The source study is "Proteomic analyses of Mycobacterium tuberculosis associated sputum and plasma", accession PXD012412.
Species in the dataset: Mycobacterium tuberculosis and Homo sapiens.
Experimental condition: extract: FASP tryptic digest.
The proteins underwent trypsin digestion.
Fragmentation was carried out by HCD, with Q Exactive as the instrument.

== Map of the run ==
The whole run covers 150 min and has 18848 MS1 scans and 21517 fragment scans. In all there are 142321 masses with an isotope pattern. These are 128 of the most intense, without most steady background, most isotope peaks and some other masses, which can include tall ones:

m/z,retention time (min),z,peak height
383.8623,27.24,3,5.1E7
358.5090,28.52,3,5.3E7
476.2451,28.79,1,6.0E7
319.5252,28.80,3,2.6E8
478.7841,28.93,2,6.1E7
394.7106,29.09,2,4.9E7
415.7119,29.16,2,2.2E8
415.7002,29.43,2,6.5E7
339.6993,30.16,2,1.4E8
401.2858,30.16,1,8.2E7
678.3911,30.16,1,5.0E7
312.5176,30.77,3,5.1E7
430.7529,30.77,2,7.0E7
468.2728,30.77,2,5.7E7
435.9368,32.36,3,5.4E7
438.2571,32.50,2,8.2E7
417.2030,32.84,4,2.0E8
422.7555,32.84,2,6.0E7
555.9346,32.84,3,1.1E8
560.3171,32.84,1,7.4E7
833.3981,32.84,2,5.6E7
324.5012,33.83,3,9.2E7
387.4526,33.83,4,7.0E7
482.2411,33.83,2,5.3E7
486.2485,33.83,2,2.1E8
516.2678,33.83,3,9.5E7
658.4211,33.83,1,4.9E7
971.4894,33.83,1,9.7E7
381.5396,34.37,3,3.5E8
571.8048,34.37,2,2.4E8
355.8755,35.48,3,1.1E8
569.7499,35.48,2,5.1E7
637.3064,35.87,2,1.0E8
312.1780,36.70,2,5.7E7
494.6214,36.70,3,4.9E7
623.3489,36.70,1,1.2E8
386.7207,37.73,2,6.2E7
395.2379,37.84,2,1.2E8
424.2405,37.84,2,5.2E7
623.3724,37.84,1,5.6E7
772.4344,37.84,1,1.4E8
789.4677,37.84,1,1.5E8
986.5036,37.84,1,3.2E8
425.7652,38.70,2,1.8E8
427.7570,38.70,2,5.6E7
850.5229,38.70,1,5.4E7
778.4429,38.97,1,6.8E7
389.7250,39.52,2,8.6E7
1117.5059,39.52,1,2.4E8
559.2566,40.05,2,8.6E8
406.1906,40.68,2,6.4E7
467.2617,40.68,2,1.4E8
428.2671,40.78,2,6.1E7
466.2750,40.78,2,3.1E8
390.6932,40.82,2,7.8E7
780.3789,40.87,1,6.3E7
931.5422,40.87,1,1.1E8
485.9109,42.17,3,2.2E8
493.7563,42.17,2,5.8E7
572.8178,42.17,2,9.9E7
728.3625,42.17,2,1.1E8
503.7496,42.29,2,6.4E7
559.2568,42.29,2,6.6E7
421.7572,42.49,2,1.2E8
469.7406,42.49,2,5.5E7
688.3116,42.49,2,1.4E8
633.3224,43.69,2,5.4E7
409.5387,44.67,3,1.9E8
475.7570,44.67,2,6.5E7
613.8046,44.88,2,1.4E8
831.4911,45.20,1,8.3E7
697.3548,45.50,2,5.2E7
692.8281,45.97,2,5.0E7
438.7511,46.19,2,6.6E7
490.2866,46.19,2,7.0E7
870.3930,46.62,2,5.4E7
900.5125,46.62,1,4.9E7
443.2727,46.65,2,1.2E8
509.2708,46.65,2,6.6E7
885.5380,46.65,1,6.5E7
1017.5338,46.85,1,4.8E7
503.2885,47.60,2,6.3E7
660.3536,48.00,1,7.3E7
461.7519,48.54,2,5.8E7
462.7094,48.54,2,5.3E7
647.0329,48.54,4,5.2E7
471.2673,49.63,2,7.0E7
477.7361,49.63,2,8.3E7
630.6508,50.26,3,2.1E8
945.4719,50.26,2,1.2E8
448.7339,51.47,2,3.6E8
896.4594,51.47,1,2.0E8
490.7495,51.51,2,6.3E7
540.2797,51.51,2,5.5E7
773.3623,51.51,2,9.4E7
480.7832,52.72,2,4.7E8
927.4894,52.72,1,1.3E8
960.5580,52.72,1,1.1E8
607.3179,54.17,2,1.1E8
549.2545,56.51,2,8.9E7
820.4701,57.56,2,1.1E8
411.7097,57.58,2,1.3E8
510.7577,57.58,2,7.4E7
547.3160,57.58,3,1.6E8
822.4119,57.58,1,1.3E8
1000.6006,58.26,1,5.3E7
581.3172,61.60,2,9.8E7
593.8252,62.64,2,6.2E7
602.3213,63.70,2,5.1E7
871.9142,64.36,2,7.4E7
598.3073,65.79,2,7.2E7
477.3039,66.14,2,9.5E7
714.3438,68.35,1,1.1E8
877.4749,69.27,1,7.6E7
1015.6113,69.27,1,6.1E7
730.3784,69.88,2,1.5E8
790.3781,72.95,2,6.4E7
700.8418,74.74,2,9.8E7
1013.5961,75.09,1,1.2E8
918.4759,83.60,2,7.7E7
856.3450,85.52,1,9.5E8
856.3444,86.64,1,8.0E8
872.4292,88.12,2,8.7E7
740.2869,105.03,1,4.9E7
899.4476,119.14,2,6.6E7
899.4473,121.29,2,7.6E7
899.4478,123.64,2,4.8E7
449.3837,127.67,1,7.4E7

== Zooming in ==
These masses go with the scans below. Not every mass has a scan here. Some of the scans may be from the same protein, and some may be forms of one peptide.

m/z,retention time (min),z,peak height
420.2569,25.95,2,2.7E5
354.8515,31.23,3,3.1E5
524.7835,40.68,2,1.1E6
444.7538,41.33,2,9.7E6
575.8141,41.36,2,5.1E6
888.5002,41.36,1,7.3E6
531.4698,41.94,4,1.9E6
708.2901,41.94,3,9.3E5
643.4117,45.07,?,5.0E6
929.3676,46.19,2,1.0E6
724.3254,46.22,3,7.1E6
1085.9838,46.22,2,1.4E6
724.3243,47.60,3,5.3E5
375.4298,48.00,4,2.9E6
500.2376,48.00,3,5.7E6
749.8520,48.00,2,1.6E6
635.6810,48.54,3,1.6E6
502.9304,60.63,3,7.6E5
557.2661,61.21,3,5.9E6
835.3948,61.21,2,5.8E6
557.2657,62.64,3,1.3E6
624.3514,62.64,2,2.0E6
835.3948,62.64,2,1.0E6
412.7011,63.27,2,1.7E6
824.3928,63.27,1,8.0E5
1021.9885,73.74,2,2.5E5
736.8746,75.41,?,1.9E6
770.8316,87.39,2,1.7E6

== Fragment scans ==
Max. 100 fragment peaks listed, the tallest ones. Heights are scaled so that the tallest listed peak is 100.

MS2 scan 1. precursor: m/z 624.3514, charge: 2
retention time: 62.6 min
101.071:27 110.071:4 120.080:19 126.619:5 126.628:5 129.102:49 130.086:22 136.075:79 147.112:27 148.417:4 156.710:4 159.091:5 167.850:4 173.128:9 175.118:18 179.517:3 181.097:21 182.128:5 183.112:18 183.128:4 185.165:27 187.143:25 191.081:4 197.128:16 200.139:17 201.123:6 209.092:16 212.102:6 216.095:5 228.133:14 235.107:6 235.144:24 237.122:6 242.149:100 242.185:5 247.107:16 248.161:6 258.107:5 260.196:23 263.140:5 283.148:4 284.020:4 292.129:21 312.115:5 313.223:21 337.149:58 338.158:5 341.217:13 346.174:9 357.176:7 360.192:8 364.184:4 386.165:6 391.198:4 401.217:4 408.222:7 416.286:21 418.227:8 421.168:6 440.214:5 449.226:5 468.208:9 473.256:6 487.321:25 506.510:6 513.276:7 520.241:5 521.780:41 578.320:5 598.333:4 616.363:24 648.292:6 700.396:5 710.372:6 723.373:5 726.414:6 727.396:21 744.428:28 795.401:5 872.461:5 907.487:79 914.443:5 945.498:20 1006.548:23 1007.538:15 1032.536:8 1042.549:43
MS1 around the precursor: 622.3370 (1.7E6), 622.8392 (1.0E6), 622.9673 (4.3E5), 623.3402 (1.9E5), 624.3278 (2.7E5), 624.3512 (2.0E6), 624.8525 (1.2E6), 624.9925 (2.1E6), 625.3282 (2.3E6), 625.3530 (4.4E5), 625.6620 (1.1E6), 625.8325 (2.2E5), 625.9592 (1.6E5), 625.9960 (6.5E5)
Ions assigned: 101.07 is a2, 129.10 is y1-H2O, 130.09 is y1-NH3, 136.08 is immonium Y, 147.11 is y1, 228.13 is internal AGV, 242.15 is b3, 242.19 is y2-H2O, 258.11 is internal EAG, 260.20 is y2, 313.22 is a4, 341.22 is b4, 357.18 is internal EAGV, 386.17 is internal QEAG, 391.20 is internal VYQ, 416.29 is y4, 421.17 is internal YQE, 487.32 is y5, 520.24 is internal VYQE, 616.36 is y6, 726.41 is y7-H2O, 727.40 is y7-NH3, 744.43 is y7, 907.49 is y8, 1006.55 is y9
Match: AGLVYQEAGVLK
Certainty: very high
Source protein: Bactericidal permeability-increasing protein (BPI, P17213)

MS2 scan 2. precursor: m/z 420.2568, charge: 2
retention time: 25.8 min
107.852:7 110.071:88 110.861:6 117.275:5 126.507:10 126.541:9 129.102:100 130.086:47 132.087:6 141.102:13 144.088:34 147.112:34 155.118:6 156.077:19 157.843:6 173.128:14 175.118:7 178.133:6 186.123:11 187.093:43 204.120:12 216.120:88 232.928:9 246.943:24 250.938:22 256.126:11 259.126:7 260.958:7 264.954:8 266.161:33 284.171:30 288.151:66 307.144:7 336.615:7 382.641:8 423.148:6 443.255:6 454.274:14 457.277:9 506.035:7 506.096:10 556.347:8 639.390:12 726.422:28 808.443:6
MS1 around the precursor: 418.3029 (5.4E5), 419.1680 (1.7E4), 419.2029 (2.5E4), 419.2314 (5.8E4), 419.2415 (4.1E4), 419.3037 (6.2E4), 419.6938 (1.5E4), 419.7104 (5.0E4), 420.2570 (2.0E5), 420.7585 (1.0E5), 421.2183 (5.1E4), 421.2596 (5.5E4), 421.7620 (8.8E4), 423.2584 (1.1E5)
Ions assigned: 110.07 is immonium H, 129.10 is y1-H2O, 130.09 is y1-NH3, 147.11 is y1, 173.13 is a2, 266.16 is y2-H2O, 284.17 is y2, 454.27 is y4, 457.28 is b4, 556.35 is b5, 639.39 is y5, 726.42 is y6
Match: LSK(cam)AVHK
Certainty: high
Source protein: Alpha-1-antitrypsin (SERPINA1, P01009)

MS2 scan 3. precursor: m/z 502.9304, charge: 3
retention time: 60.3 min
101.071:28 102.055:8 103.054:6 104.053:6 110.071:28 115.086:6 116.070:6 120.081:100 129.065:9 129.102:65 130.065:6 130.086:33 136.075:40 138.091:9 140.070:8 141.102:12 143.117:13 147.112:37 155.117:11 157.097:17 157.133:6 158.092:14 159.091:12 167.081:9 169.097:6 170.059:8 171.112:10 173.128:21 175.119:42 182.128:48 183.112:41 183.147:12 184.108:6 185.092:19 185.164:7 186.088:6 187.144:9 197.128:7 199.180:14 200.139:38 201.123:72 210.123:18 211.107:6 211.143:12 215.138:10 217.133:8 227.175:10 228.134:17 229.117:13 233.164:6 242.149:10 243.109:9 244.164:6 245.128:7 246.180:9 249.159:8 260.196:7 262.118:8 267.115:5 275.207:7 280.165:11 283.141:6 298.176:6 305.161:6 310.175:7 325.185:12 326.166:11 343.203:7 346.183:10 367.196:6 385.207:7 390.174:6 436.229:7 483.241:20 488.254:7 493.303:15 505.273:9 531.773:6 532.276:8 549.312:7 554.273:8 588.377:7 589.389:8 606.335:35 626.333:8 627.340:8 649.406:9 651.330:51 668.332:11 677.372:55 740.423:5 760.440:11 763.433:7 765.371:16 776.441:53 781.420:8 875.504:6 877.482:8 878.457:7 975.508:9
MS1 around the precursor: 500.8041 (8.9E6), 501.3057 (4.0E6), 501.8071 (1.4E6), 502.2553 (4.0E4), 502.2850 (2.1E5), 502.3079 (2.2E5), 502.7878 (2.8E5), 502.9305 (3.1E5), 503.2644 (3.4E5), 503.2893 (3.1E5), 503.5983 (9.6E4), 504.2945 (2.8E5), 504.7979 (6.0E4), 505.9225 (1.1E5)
Ions assigned: 110.07 is immonium H, 120.08 is immonium F, 158.09 is y1-NH3, 175.12 is y1, 217.13 is a2, 245.13 is b2, 280.17 is internal PSL-H2O, 283.14 is internal NPA, 298.18 is internal PSL, 325.19 is internal PLN, 326.17 is y6^2, 346.18 is y3, 385.21 is internal PSLS, 483.24 is y4, 488.25 is y9^2, 531.77 is y10^2, 532.28 is b5, 554.27 is y5, 651.33 is y6, 765.37 is y7, 878.46 is y8, 975.51 is y9
Match: FPSLSPLNPAHNGR
Certainty: very high
Source protein: Mucin-5B (MUC5B, Q9HC84)

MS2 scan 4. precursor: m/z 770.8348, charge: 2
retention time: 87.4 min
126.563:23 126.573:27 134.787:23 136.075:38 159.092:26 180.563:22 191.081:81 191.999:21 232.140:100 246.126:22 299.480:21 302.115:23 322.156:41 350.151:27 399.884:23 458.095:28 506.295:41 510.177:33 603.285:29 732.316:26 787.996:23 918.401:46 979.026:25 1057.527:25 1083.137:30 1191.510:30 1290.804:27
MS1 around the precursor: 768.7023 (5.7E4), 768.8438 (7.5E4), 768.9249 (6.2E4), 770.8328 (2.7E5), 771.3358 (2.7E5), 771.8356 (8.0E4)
Ions assigned: 136.08 is immonium Y, 159.09 is immonium W, 232.14 is y2, 322.16 is a2, 350.15 is b2, 510.18 is b3, 603.29 is y6, 732.32 is y7, 918.40 is y8, 1191.51 is y10
Match: YWC(cam)LWEGAQN(deam)GR
Certainty: very high
Source protein: Polymeric immunoglobulin receptor (PIGR, P01833)

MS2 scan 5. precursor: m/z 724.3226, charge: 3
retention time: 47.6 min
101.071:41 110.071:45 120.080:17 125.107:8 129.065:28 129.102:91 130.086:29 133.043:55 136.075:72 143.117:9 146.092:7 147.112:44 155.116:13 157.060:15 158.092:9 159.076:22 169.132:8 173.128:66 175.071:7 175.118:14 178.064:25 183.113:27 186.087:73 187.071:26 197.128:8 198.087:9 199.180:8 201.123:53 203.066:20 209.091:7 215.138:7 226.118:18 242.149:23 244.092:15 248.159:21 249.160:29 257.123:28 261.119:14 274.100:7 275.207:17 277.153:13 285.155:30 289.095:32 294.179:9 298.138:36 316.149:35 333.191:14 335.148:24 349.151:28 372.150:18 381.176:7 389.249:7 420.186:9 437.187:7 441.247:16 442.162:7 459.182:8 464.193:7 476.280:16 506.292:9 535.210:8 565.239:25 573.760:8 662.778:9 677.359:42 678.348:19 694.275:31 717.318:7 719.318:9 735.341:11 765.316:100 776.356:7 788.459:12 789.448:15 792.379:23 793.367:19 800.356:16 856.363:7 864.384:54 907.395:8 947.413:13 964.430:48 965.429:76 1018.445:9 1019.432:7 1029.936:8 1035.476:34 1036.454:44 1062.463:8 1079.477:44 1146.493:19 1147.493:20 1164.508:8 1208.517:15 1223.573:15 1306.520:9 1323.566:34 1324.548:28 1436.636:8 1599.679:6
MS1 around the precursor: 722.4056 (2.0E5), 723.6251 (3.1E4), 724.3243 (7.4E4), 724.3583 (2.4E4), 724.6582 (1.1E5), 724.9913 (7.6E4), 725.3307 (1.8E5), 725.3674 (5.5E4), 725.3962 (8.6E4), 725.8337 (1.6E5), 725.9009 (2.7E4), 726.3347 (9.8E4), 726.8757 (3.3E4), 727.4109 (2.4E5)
Ions assigned: 101.07 is immonium Q, 129.10 is y1-H2O, 130.09 is y1-NH3, 133.04 is immonium C(cam), 136.08 is immonium Y, 147.11 is y1, 173.13 is a2, 183.11 is b2-H2O, 201.12 is b2, 244.09 is internal DAG, 257.12 is internal AGQ, 274.10 is internal SDA, 275.21 is y2, 298.14 is b3-H2O, 316.15 is b3, 349.15 is internal GQY, 372.15 is internal DAGQ, 389.25 is y3, 420.19 is internal AGQY, 437.19 is internal YLC(cam), 476.28 is y4, 565.24 is internal QYLC(cam), 573.76 is y11-NH3^2, 677.36 is y6, 717.32 is b7-H2O, 792.38 is y7, 800.36 is y14^2, 864.38 is y15^2, 947.41 is y9-NH3, 964.43 is y9, 1018.45 is y10-NH3, 1035.48 is y10, 1146.49 is y11-NH3, 1147.49 is y11-NH3 iso1, 1306.52 is y12-NH3, 1323.57 is y12, 1436.64 is y13
Match: LSDAGQYLC(cam)QAGDDSNSNKK
Certainty: very high
Source protein: Polymeric immunoglobulin receptor (PIGR, P01833)

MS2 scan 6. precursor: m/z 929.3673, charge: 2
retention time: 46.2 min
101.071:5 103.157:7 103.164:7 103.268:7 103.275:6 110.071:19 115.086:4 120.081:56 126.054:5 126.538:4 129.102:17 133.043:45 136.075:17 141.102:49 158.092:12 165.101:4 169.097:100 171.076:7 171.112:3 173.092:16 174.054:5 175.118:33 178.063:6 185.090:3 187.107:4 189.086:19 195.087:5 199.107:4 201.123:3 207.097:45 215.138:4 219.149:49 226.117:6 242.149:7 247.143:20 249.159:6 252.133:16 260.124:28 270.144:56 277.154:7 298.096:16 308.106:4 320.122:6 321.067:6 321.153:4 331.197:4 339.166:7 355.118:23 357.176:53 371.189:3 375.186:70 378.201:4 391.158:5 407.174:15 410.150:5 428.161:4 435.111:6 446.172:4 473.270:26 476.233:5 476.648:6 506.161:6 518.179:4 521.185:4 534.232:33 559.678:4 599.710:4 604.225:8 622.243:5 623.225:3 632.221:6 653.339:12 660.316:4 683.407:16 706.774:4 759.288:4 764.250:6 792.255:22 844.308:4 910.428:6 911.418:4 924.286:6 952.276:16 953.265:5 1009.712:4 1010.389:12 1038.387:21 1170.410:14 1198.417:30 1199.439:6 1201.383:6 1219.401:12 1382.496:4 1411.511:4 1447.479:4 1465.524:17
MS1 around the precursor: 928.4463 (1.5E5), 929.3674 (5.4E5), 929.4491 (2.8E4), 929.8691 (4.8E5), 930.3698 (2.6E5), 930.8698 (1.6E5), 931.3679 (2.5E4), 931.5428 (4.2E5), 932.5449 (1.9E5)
Ions assigned: 110.07 is immonium H, 120.08 is immonium F, 133.04 is immonium C(cam), 136.08 is immonium Y, 189.09 is y2-H2O, 207.10 is y2, 219.15 is a2, 247.14 is b2, 252.13 is internal TPA-H2O, 260.12 is y3-H2O, 270.14 is internal TPA, 355.12 is internal GHC(cam), 357.18 is y4-H2O, 371.19 is internal TPAT, 375.19 is y4, 407.17 is b3, 435.11 is internal C(cam)C(cam)N, 476.23 is y5, 518.18 is internal YGHC(cam), 599.71 is b9^2, 660.32 is y7, 844.31 is b6, 1010.39 is a8, 1038.39 is b8, 1198.42 is b9, 1382.50 is b11, 1465.52 is b12-H2O
Match: VFC(cam)C(cam)NYGHC(cam)PSTPATS
Certainty: very high
Source protein: Mucin-5B (MUC5B, Q9HC84)

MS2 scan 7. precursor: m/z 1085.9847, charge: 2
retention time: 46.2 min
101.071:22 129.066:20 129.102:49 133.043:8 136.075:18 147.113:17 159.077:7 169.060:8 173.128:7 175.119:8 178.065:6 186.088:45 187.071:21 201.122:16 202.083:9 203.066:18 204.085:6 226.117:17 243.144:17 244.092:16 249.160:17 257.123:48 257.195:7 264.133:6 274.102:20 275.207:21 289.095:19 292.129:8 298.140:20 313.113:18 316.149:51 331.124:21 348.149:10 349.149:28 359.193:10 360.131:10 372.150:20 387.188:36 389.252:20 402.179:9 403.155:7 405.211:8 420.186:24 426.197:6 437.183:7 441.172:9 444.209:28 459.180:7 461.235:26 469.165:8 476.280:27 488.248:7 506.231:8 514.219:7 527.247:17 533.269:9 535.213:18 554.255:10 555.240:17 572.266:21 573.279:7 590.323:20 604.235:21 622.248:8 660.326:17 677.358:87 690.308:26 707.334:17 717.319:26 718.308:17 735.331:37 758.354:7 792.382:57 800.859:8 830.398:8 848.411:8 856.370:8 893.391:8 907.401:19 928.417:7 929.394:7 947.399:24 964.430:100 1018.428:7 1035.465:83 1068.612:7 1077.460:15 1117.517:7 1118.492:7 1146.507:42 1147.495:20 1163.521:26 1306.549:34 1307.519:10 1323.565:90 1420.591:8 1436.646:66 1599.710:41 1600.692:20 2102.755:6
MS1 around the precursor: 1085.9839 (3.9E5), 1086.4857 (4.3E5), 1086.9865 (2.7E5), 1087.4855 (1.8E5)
The same neutral mass as scan 5, in a different charge state. Recurring here: that scan's y3, y4, y6, y7, y9, y10, y12 and y13.
Ions assigned: 101.07 is immonium Q, 129.07 is internal AG, 129.10 is y1-H2O, 133.04 is immonium C(cam), 136.08 is immonium Y, 147.11 is y1, 159.08 is internal DA-CO, 173.13 is a2, 186.09 is internal GQ, 187.07 is internal DA, 201.12 is b2, 202.08 is internal SN, 203.07 is internal SD, 243.14 is internal NK, 244.09 is internal DAG, 257.12 is internal AGQ, 257.20 is y2-H2O, 264.13 is internal QY-CO, 274.10 is internal SDA, 275.21 is y2, 289.10 is internal C(cam)Q, 292.13 is internal QY, 298.14 is b3-H2O, 316.15 is b3, 331.12 is internal SDAG, 349.15 is internal GQY, 359.19 is a4, 360.13 is internal C(cam)QA, 372.15 is internal DAGQ, 387.19 is b4, 389.25 is y3, 402.18 is internal LC(cam)Q, 403.16 is internal SNSN, 405.21 is internal QYL, 420.19 is internal AGQY, 426.20 is b5-H2O, 437.18 is internal YLC(cam), 444.21 is b5, 476.28 is y4, 554.26 is b6-H2O, 555.24 is b6-NH3, 572.27 is b6, 590.32 is y5, 660.33 is y6-NH3, 677.36 is y6, 707.33 is a7, 717.32 is b7-H2O, 718.31 is b7-NH3, 735.33 is b7, 792.38 is y7, 830.40 is b8-H2O, 848.41 is b8, 907.40 is y8, 928.42 is y17^2, 947.40 is y9-NH3, 964.43 is y9, 1018.43 is y10-NH3, 1035.47 is y10, 1077.46 is precursor-NH3^2, 1118.49 is b10-H2O, 1146.51 is y11-NH3, 1163.52 is y11, 1306.55 is y12-NH3, 1323.57 is y12, 1436.65 is y13, 1599.71 is y14
Match: LSDAGQYLC(cam)QAGDDSNSNKK
Certainty: very high
Source protein: Polymeric immunoglobulin receptor (PIGR, P01833)

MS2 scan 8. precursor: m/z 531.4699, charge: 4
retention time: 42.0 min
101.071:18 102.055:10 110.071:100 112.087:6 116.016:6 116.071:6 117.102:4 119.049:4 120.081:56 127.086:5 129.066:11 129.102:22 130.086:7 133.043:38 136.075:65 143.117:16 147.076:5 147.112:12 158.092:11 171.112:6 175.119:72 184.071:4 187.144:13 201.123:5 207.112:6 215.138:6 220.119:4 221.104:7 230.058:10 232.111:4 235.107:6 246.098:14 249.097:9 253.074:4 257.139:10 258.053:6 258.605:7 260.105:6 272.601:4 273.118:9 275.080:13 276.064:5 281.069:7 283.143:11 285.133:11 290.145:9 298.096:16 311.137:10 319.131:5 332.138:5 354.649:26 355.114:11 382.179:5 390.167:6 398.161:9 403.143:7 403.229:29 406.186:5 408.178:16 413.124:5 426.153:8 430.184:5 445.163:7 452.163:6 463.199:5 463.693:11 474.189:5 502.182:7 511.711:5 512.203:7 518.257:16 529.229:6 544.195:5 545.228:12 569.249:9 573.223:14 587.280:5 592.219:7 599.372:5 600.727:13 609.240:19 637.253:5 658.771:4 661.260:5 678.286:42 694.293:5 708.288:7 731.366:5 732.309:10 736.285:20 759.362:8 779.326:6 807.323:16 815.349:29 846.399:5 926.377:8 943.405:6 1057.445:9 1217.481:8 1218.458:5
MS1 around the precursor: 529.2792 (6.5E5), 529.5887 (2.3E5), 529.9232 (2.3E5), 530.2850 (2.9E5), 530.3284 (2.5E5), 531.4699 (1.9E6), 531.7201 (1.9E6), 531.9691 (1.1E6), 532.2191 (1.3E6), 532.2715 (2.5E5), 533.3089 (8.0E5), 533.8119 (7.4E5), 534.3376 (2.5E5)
Ions assigned: 101.07 is a2, 110.07 is immonium H, 112.09 is immonium R-NH3, 120.08 is immonium F, 129.07 is b2, 133.04 is immonium C(cam), 136.08 is immonium Y, 143.12 is internal AV-CO, 158.09 is y1-NH3, 171.11 is internal AV, 175.12 is y1, 207.11 is internal YA-CO, 232.11 is internal VC(cam)-CO, 235.11 is internal YA, 257.14 is internal HF-CO, 260.11 is internal VC(cam), 273.12 is y2-NH3, 275.08 is internal C(cam)N, 276.06 is internal C(cam)D, 283.14 is internal FY-CO, 285.13 is internal HF, 290.15 is y2, 298.10 is internal C(cam)H, 311.14 is internal FY, 398.16 is a4, 403.23 is y3, 408.18 is y6^2, 413.12 is internal HC(cam)D, 426.15 is b4, 445.16 is internal C(cam)HF, 463.20 is y11^3, 463.69 is y7-NH3^2, 502.18 is internal GC(cam)HF, 518.26 is y4, 529.23 is y8^2, 545.23 is a5, 573.22 is b5, 600.73 is y9-NH3^2, 609.24 is y9^2, 658.77 is y10^2, 661.26 is y5-NH3, 678.29 is y5, 694.29 is y11^2, 708.29 is precursor^3, 736.29 is b6, 779.33 is a7, 807.32 is b7, 815.35 is y6, 926.38 is y7-NH3, 943.41 is y7, 1057.45 is y8, 1217.48 is y9
Match: AGC(cam)HFYAVC(cam)NQHC(cam)DIDR
Certainty: very high
Source protein: Mucin-5B (MUC5B, Q9HC84)

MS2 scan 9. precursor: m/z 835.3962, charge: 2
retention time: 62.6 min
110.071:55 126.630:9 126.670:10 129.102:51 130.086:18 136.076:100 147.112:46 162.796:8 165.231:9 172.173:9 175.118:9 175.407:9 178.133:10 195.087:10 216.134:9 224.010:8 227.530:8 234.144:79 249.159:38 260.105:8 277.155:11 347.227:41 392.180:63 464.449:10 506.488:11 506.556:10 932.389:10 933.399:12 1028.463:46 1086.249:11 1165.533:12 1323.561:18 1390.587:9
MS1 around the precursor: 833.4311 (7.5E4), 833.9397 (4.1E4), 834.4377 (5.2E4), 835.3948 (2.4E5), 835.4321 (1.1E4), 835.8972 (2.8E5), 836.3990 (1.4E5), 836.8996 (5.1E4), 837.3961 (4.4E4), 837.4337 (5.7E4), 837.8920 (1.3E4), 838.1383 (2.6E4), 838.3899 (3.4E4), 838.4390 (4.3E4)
Ions assigned: 110.07 is immonium H, 129.10 is y1-H2O, 130.09 is y1-NH3, 136.08 is immonium Y, 147.11 is y1, 195.09 is internal HG, 216.13 is y2-H2O, 234.14 is y2, 249.16 is a2, 277.16 is b2, 347.23 is y3, 392.18 is b3, 1028.46 is y9, 1165.53 is y10, 1323.56 is b11
Match: LYDLHGDC(cam)SYVLSK
Certainty: very high
Source protein: Mucin-5B (MUC5B, Q9HC84)

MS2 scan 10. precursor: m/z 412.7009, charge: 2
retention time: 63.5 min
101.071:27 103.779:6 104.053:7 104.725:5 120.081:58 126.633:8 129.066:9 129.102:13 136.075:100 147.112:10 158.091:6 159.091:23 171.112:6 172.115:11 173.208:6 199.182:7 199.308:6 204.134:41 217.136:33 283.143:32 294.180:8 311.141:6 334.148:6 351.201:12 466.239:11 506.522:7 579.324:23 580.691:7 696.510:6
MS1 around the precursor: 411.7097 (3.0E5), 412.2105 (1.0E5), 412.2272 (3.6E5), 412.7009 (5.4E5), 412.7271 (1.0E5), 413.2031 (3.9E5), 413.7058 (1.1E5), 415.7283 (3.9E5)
Ions assigned: 104.05 is immonium M, 120.08 is immonium F, 129.10 is y1-H2O, 147.11 is y1, 204.13 is y2, 351.20 is y3, 466.24 is y4, 579.32 is y5
Match: MNLDFGK
Certainty: very high
Source protein: Protein-glutamine gamma-glutamyltransferase Z (TGM7, Q96PF1)

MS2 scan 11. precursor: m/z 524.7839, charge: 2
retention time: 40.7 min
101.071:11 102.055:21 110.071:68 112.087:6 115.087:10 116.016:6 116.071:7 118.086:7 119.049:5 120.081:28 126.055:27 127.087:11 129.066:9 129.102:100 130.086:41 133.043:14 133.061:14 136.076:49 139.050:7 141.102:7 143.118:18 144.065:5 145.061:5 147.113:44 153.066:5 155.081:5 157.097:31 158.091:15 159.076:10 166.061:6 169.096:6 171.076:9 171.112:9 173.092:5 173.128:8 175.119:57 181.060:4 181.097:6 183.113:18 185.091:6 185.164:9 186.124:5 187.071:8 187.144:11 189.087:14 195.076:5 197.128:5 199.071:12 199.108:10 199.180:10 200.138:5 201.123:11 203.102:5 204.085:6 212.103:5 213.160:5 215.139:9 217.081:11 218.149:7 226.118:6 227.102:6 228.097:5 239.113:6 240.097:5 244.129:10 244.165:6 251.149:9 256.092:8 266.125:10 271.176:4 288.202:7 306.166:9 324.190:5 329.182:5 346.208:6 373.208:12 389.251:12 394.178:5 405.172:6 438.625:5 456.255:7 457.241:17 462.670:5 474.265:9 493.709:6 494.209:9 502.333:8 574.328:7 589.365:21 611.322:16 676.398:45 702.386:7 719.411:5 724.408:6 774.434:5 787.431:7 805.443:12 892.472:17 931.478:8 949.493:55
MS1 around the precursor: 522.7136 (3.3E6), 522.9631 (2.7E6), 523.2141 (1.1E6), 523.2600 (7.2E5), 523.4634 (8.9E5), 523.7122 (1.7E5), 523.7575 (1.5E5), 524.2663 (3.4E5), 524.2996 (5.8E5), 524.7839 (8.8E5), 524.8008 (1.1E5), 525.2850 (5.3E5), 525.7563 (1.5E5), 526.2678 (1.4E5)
Ions assigned: 102.06 is immonium E, 112.09 is immonium R-NH3, 129.10 is a2, 157.10 is b2, 158.09 is y1-NH3, 175.12 is y1, 226.12 is b3-H2O, 244.13 is b3, 271.18 is y2-NH3, 288.20 is y2, 389.25 is y3, 502.33 is y4, 589.37 is y5, 676.40 is y6, 787.43 is y7-H2O, 805.44 is y7, 892.47 is y8, 931.48 is y9-H2O, 949.49 is y9
Match: VGSESSLTLR
Certainty: very high
Source protein: Scavenger receptor cysteine-rich domain-containing protein DMBT1 (DMBT1, Q9UGM3)

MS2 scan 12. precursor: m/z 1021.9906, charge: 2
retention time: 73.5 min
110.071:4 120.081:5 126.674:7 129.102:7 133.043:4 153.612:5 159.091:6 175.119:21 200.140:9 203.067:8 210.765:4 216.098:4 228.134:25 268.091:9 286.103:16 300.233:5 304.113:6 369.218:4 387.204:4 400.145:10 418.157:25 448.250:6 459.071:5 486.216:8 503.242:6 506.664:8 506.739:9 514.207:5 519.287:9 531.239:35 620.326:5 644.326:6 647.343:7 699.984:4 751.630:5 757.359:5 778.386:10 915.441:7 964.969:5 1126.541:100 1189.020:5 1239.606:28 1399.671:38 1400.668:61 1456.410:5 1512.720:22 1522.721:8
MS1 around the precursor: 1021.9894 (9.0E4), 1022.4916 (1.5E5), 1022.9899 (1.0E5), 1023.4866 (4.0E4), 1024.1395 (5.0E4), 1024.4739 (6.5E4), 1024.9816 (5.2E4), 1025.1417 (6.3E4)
Ions assigned: 110.07 is immonium H, 133.04 is immonium C(cam), 175.12 is y1, 200.14 is internal NL-CO, 203.07 is b2, 216.10 is internal TN, 228.13 is internal NL, 286.10 is b3-H2O, 304.11 is b3, 387.20 is internal LLC(cam), 400.15 is b4-H2O, 418.16 is b4, 448.25 is y4, 503.24 is a5, 506.74 is y9-NH3^2, 514.21 is b5-NH3, 519.29 is y5, 531.24 is b5, 620.33 is y11^2, 644.33 is b6, 647.34 is y6, 778.39 is y7, 915.44 is y8, 1126.54 is y10, 1239.61 is y11, 1399.67 is y12, 1400.67 is y12 iso1, 1512.72 is y13
Match: DSTNLLC(cam)LPNHMQASVSR
Certainty: very high
Source protein: Scavenger receptor cysteine-rich domain-containing protein DMBT1 (DMBT1, Q9UGM3)

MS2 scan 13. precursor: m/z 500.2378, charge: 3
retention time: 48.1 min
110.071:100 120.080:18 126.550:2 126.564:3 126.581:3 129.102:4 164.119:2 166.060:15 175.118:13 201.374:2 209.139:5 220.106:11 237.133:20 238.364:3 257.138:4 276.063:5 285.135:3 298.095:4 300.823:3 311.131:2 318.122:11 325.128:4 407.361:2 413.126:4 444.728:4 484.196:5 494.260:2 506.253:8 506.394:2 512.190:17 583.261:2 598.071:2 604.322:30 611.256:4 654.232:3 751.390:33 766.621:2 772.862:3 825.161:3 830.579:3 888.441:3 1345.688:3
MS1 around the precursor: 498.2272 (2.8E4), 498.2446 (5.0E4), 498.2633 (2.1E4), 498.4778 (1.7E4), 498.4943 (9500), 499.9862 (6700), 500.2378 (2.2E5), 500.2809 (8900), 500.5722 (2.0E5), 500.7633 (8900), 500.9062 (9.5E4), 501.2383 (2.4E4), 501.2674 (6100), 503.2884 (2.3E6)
Ions assigned: 110.07 is immonium H, 120.08 is immonium F, 175.12 is y1, 209.14 is a2, 237.13 is b2, 257.14 is internal HF-CO, 276.06 is internal C(cam)D, 285.14 is internal HF, 298.10 is internal HC(cam), 318.12 is y2-NH3, 413.13 is internal HC(cam)D, 444.73 is y7^2, 484.20 is a4, 494.26 is y8^2, 512.19 is b4, 583.26 is a5, 604.32 is y5, 611.26 is b5, 751.39 is y6, 888.44 is y7
Match: VHC(cam)DVHFGLVC(cam)R
Certainty: very high
Source protein: Mucin-5B (MUC5B, Q9HC84)

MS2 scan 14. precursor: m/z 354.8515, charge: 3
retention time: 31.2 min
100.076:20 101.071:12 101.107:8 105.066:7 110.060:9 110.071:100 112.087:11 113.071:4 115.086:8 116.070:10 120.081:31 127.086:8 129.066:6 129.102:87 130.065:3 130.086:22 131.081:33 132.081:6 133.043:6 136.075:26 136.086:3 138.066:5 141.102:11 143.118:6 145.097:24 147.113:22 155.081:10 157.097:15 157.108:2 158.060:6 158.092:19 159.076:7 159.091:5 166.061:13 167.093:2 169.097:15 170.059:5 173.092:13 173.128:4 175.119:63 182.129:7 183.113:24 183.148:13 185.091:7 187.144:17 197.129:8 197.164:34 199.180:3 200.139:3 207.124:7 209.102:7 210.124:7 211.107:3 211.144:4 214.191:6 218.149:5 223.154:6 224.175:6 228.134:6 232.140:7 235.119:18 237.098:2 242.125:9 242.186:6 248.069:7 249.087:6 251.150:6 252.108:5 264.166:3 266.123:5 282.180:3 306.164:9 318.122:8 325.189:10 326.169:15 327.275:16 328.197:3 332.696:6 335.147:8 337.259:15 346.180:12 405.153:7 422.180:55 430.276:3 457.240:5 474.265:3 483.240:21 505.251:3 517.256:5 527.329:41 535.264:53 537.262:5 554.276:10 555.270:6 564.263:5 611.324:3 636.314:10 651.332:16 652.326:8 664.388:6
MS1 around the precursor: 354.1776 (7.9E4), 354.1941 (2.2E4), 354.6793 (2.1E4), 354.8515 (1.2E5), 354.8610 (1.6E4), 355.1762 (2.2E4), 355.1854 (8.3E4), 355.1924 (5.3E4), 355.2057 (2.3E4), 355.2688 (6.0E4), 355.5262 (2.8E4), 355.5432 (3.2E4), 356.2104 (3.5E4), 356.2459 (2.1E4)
Against scan 3, the neutral mass is about 444.24 Da lighter. The peaks in common include that scan's y1, y3, y4, y5, y6 and y6^2.
Ions assigned: 110.07 is immonium H, 112.09 is immonium R-NH3, 157.10 is a2, 157.11 is y1-H2O, 158.09 is y1-NH3, 175.12 is y1, 185.09 is b2, 232.14 is y2, 242.13 is y4^2, 325.19 is internal PLN, 326.17 is y6^2, 346.18 is y3, 483.24 is y4, 554.28 is y5, 651.33 is y6
Match: SPLNPAHNGR
Certainty: very high
Source protein: Mucin-5B (MUC5B, Q9HC84)

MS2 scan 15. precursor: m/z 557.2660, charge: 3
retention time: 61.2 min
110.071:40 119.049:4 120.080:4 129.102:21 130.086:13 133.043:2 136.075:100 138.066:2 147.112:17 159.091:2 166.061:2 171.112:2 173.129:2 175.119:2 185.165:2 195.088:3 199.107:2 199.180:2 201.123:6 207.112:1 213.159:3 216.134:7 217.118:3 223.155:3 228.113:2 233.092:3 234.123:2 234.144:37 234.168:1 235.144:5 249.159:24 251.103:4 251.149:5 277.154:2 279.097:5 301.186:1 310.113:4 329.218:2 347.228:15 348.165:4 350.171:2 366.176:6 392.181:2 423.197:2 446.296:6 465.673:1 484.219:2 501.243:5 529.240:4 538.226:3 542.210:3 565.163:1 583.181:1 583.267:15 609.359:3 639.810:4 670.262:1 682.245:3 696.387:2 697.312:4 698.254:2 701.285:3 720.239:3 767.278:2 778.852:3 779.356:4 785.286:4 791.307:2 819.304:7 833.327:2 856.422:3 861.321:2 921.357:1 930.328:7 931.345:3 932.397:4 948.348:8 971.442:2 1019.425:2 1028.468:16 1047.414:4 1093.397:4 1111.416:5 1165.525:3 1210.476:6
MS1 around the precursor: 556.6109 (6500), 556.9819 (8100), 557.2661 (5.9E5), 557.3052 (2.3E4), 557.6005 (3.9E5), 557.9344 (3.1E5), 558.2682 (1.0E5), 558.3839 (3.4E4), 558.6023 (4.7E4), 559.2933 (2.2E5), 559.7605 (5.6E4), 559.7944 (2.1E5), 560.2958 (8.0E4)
Same neutral mass as scan 9, at another charge. The peaks in common include scan 9's b2, b3, y1, y2, y3, y9 and y10.
Ions assigned: 110.07 is immonium H, 129.10 is y1-H2O, 130.09 is y1-NH3, 133.04 is immonium C(cam), 136.08 is immonium Y, 147.11 is y1, 173.13 is internal LS-CO, 185.17 is internal VL-CO, 195.09 is internal HG, 201.12 is internal LS, 213.16 is internal VL, 216.13 is y2-H2O, 217.12 is y2-NH3, 223.16 is internal LH-CO, 233.09 is internal SY-H2O, 234.14 is y2, 249.16 is a2, 251.10 is internal SY, 251.15 is internal LH, 277.15 is b2, 279.10 is internal YD, 310.11 is internal HGD, 329.22 is y3-H2O, 347.23 is y3, 350.17 is b6^2, 366.18 is internal DLH, 392.18 is b3, 423.20 is internal DLHG, 446.30 is y4, 529.24 is internal YDLH, 583.27 is y10^2, 609.36 is y5, 639.81 is y11^2, 696.39 is y6, 778.85 is y13^2, 779.36 is y13^2 iso1, 856.42 is y7, 971.44 is y8, 1028.47 is y9, 1165.53 is y10
Match: LYDLHGDC(cam)SYVLSK
Certainty: very high
Source protein: Mucin-5B (MUC5B, Q9HC84)

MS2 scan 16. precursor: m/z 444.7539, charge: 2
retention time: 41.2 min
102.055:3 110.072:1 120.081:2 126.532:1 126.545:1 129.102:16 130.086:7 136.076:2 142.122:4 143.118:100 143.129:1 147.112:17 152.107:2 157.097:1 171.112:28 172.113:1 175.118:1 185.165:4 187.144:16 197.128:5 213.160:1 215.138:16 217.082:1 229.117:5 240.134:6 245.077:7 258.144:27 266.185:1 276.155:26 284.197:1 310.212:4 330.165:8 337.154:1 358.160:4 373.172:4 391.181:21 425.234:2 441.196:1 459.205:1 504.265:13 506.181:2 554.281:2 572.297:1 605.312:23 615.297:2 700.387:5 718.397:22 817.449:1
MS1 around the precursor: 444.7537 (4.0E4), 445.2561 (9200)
Ions assigned: 102.06 is immonium E, 129.10 is y1-H2O, 130.09 is y1-NH3, 143.12 is a2, 147.11 is y1, 171.11 is b2, 172.11 is b2 iso1, 185.17 is internal VL-CO, 187.14 is internal LT-CO, 197.13 is internal LT-H2O, 213.16 is internal VL, 215.14 is internal LT, 217.08 is internal DE-CO, 229.12 is internal ID, 245.08 is internal DE, 258.14 is y2-H2O, 266.19 is b3-H2O, 276.16 is y2, 284.20 is b3, 330.17 is internal TID, 358.16 is internal IDE, 373.17 is y3-H2O, 391.18 is y3, 459.21 is internal TIDE, 504.27 is y4, 605.31 is y5, 700.39 is y6-H2O, 718.40 is y6
Match: AVLTIDEK
Certainty: very high
Source protein: Alpha-1-antitrypsin (SERPINA1, P01009) (or a close relative)

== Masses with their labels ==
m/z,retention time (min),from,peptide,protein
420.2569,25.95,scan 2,LSK(cam)AVHK,SERPINA1
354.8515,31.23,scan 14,SPLNPAHNGR,MUC5B
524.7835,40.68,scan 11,VGSESSLTLR,DMBT1
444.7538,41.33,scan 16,AVLTIDEK,SERPINA1 (or a close relative)
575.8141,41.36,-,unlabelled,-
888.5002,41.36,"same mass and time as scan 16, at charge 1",AVLTIDEK,SERPINA1 (or a close relative)
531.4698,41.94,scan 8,AGC(cam)HFYAVC(cam)NQHC(cam)DIDR,MUC5B
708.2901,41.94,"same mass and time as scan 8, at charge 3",AGC(cam)HFYAVC(cam)NQHC(cam)DIDR,MUC5B
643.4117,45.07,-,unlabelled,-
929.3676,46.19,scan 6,VFC(cam)C(cam)NYGHC(cam)PSTPATS,MUC5B
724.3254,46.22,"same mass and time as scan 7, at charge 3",LSDAGQYLC(cam)QAGDDSNSNKK,PIGR
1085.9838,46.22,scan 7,LSDAGQYLC(cam)QAGDDSNSNKK,PIGR
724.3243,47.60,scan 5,LSDAGQYLC(cam)QAGDDSNSNKK,PIGR
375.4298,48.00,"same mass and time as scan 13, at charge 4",VHC(cam)DVHFGLVC(cam)R,MUC5B
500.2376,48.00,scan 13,VHC(cam)DVHFGLVC(cam)R,MUC5B
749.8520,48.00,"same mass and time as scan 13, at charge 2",VHC(cam)DVHFGLVC(cam)R,MUC5B
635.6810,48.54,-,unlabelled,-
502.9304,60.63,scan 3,FPSLSPLNPAHNGR,MUC5B
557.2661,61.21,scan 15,LYDLHGDC(cam)SYVLSK,MUC5B
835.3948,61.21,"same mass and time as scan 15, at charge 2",LYDLHGDC(cam)SYVLSK,MUC5B
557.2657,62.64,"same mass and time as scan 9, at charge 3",LYDLHGDC(cam)SYVLSK,MUC5B
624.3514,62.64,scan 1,AGLVYQEAGVLK,BPI
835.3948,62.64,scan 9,LYDLHGDC(cam)SYVLSK,MUC5B
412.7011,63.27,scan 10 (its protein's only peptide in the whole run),MNLDFGK,TGM7 (rests on one peptide)
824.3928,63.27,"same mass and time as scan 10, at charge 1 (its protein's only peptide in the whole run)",MNLDFGK,TGM7 (rests on one peptide)
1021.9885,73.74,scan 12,DSTNLLC(cam)LPNHMQASVSR,DMBT1
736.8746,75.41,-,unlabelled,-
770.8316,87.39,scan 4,YWC(cam)LWEGAQN(deam)GR,PIGR

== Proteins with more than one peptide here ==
- Scans 2 and 16: 2 peptides of Alpha-1-antitrypsin (SERPINA1, P01009). These scans cover residues 353-367 of its 418 residues. 1 of the peptides could also come from a close relative.
- Scans 3, 6, 8, 9, 13, 14 and 15: 6 peptides of Mucin-5B (MUC5B, Q9HC84). These scans cover residues 62-75, 440-453, 1566-1577, 2406-2421 and 4965-4981 of its 5762 residues.
- Scans 4, 5 and 7: 2 peptides of Polymeric immunoglobulin receptor (PIGR, P01833). These scans cover residues 212-231 and 383-394 of its 764 residues.
- Scans 11 and 12: 2 peptides of Scavenger receptor cysteine-rich domain-containing protein DMBT1 (DMBT1, Q9UGM3). These scans cover residues 725-734 and 2121-2138 of its 2413 residues.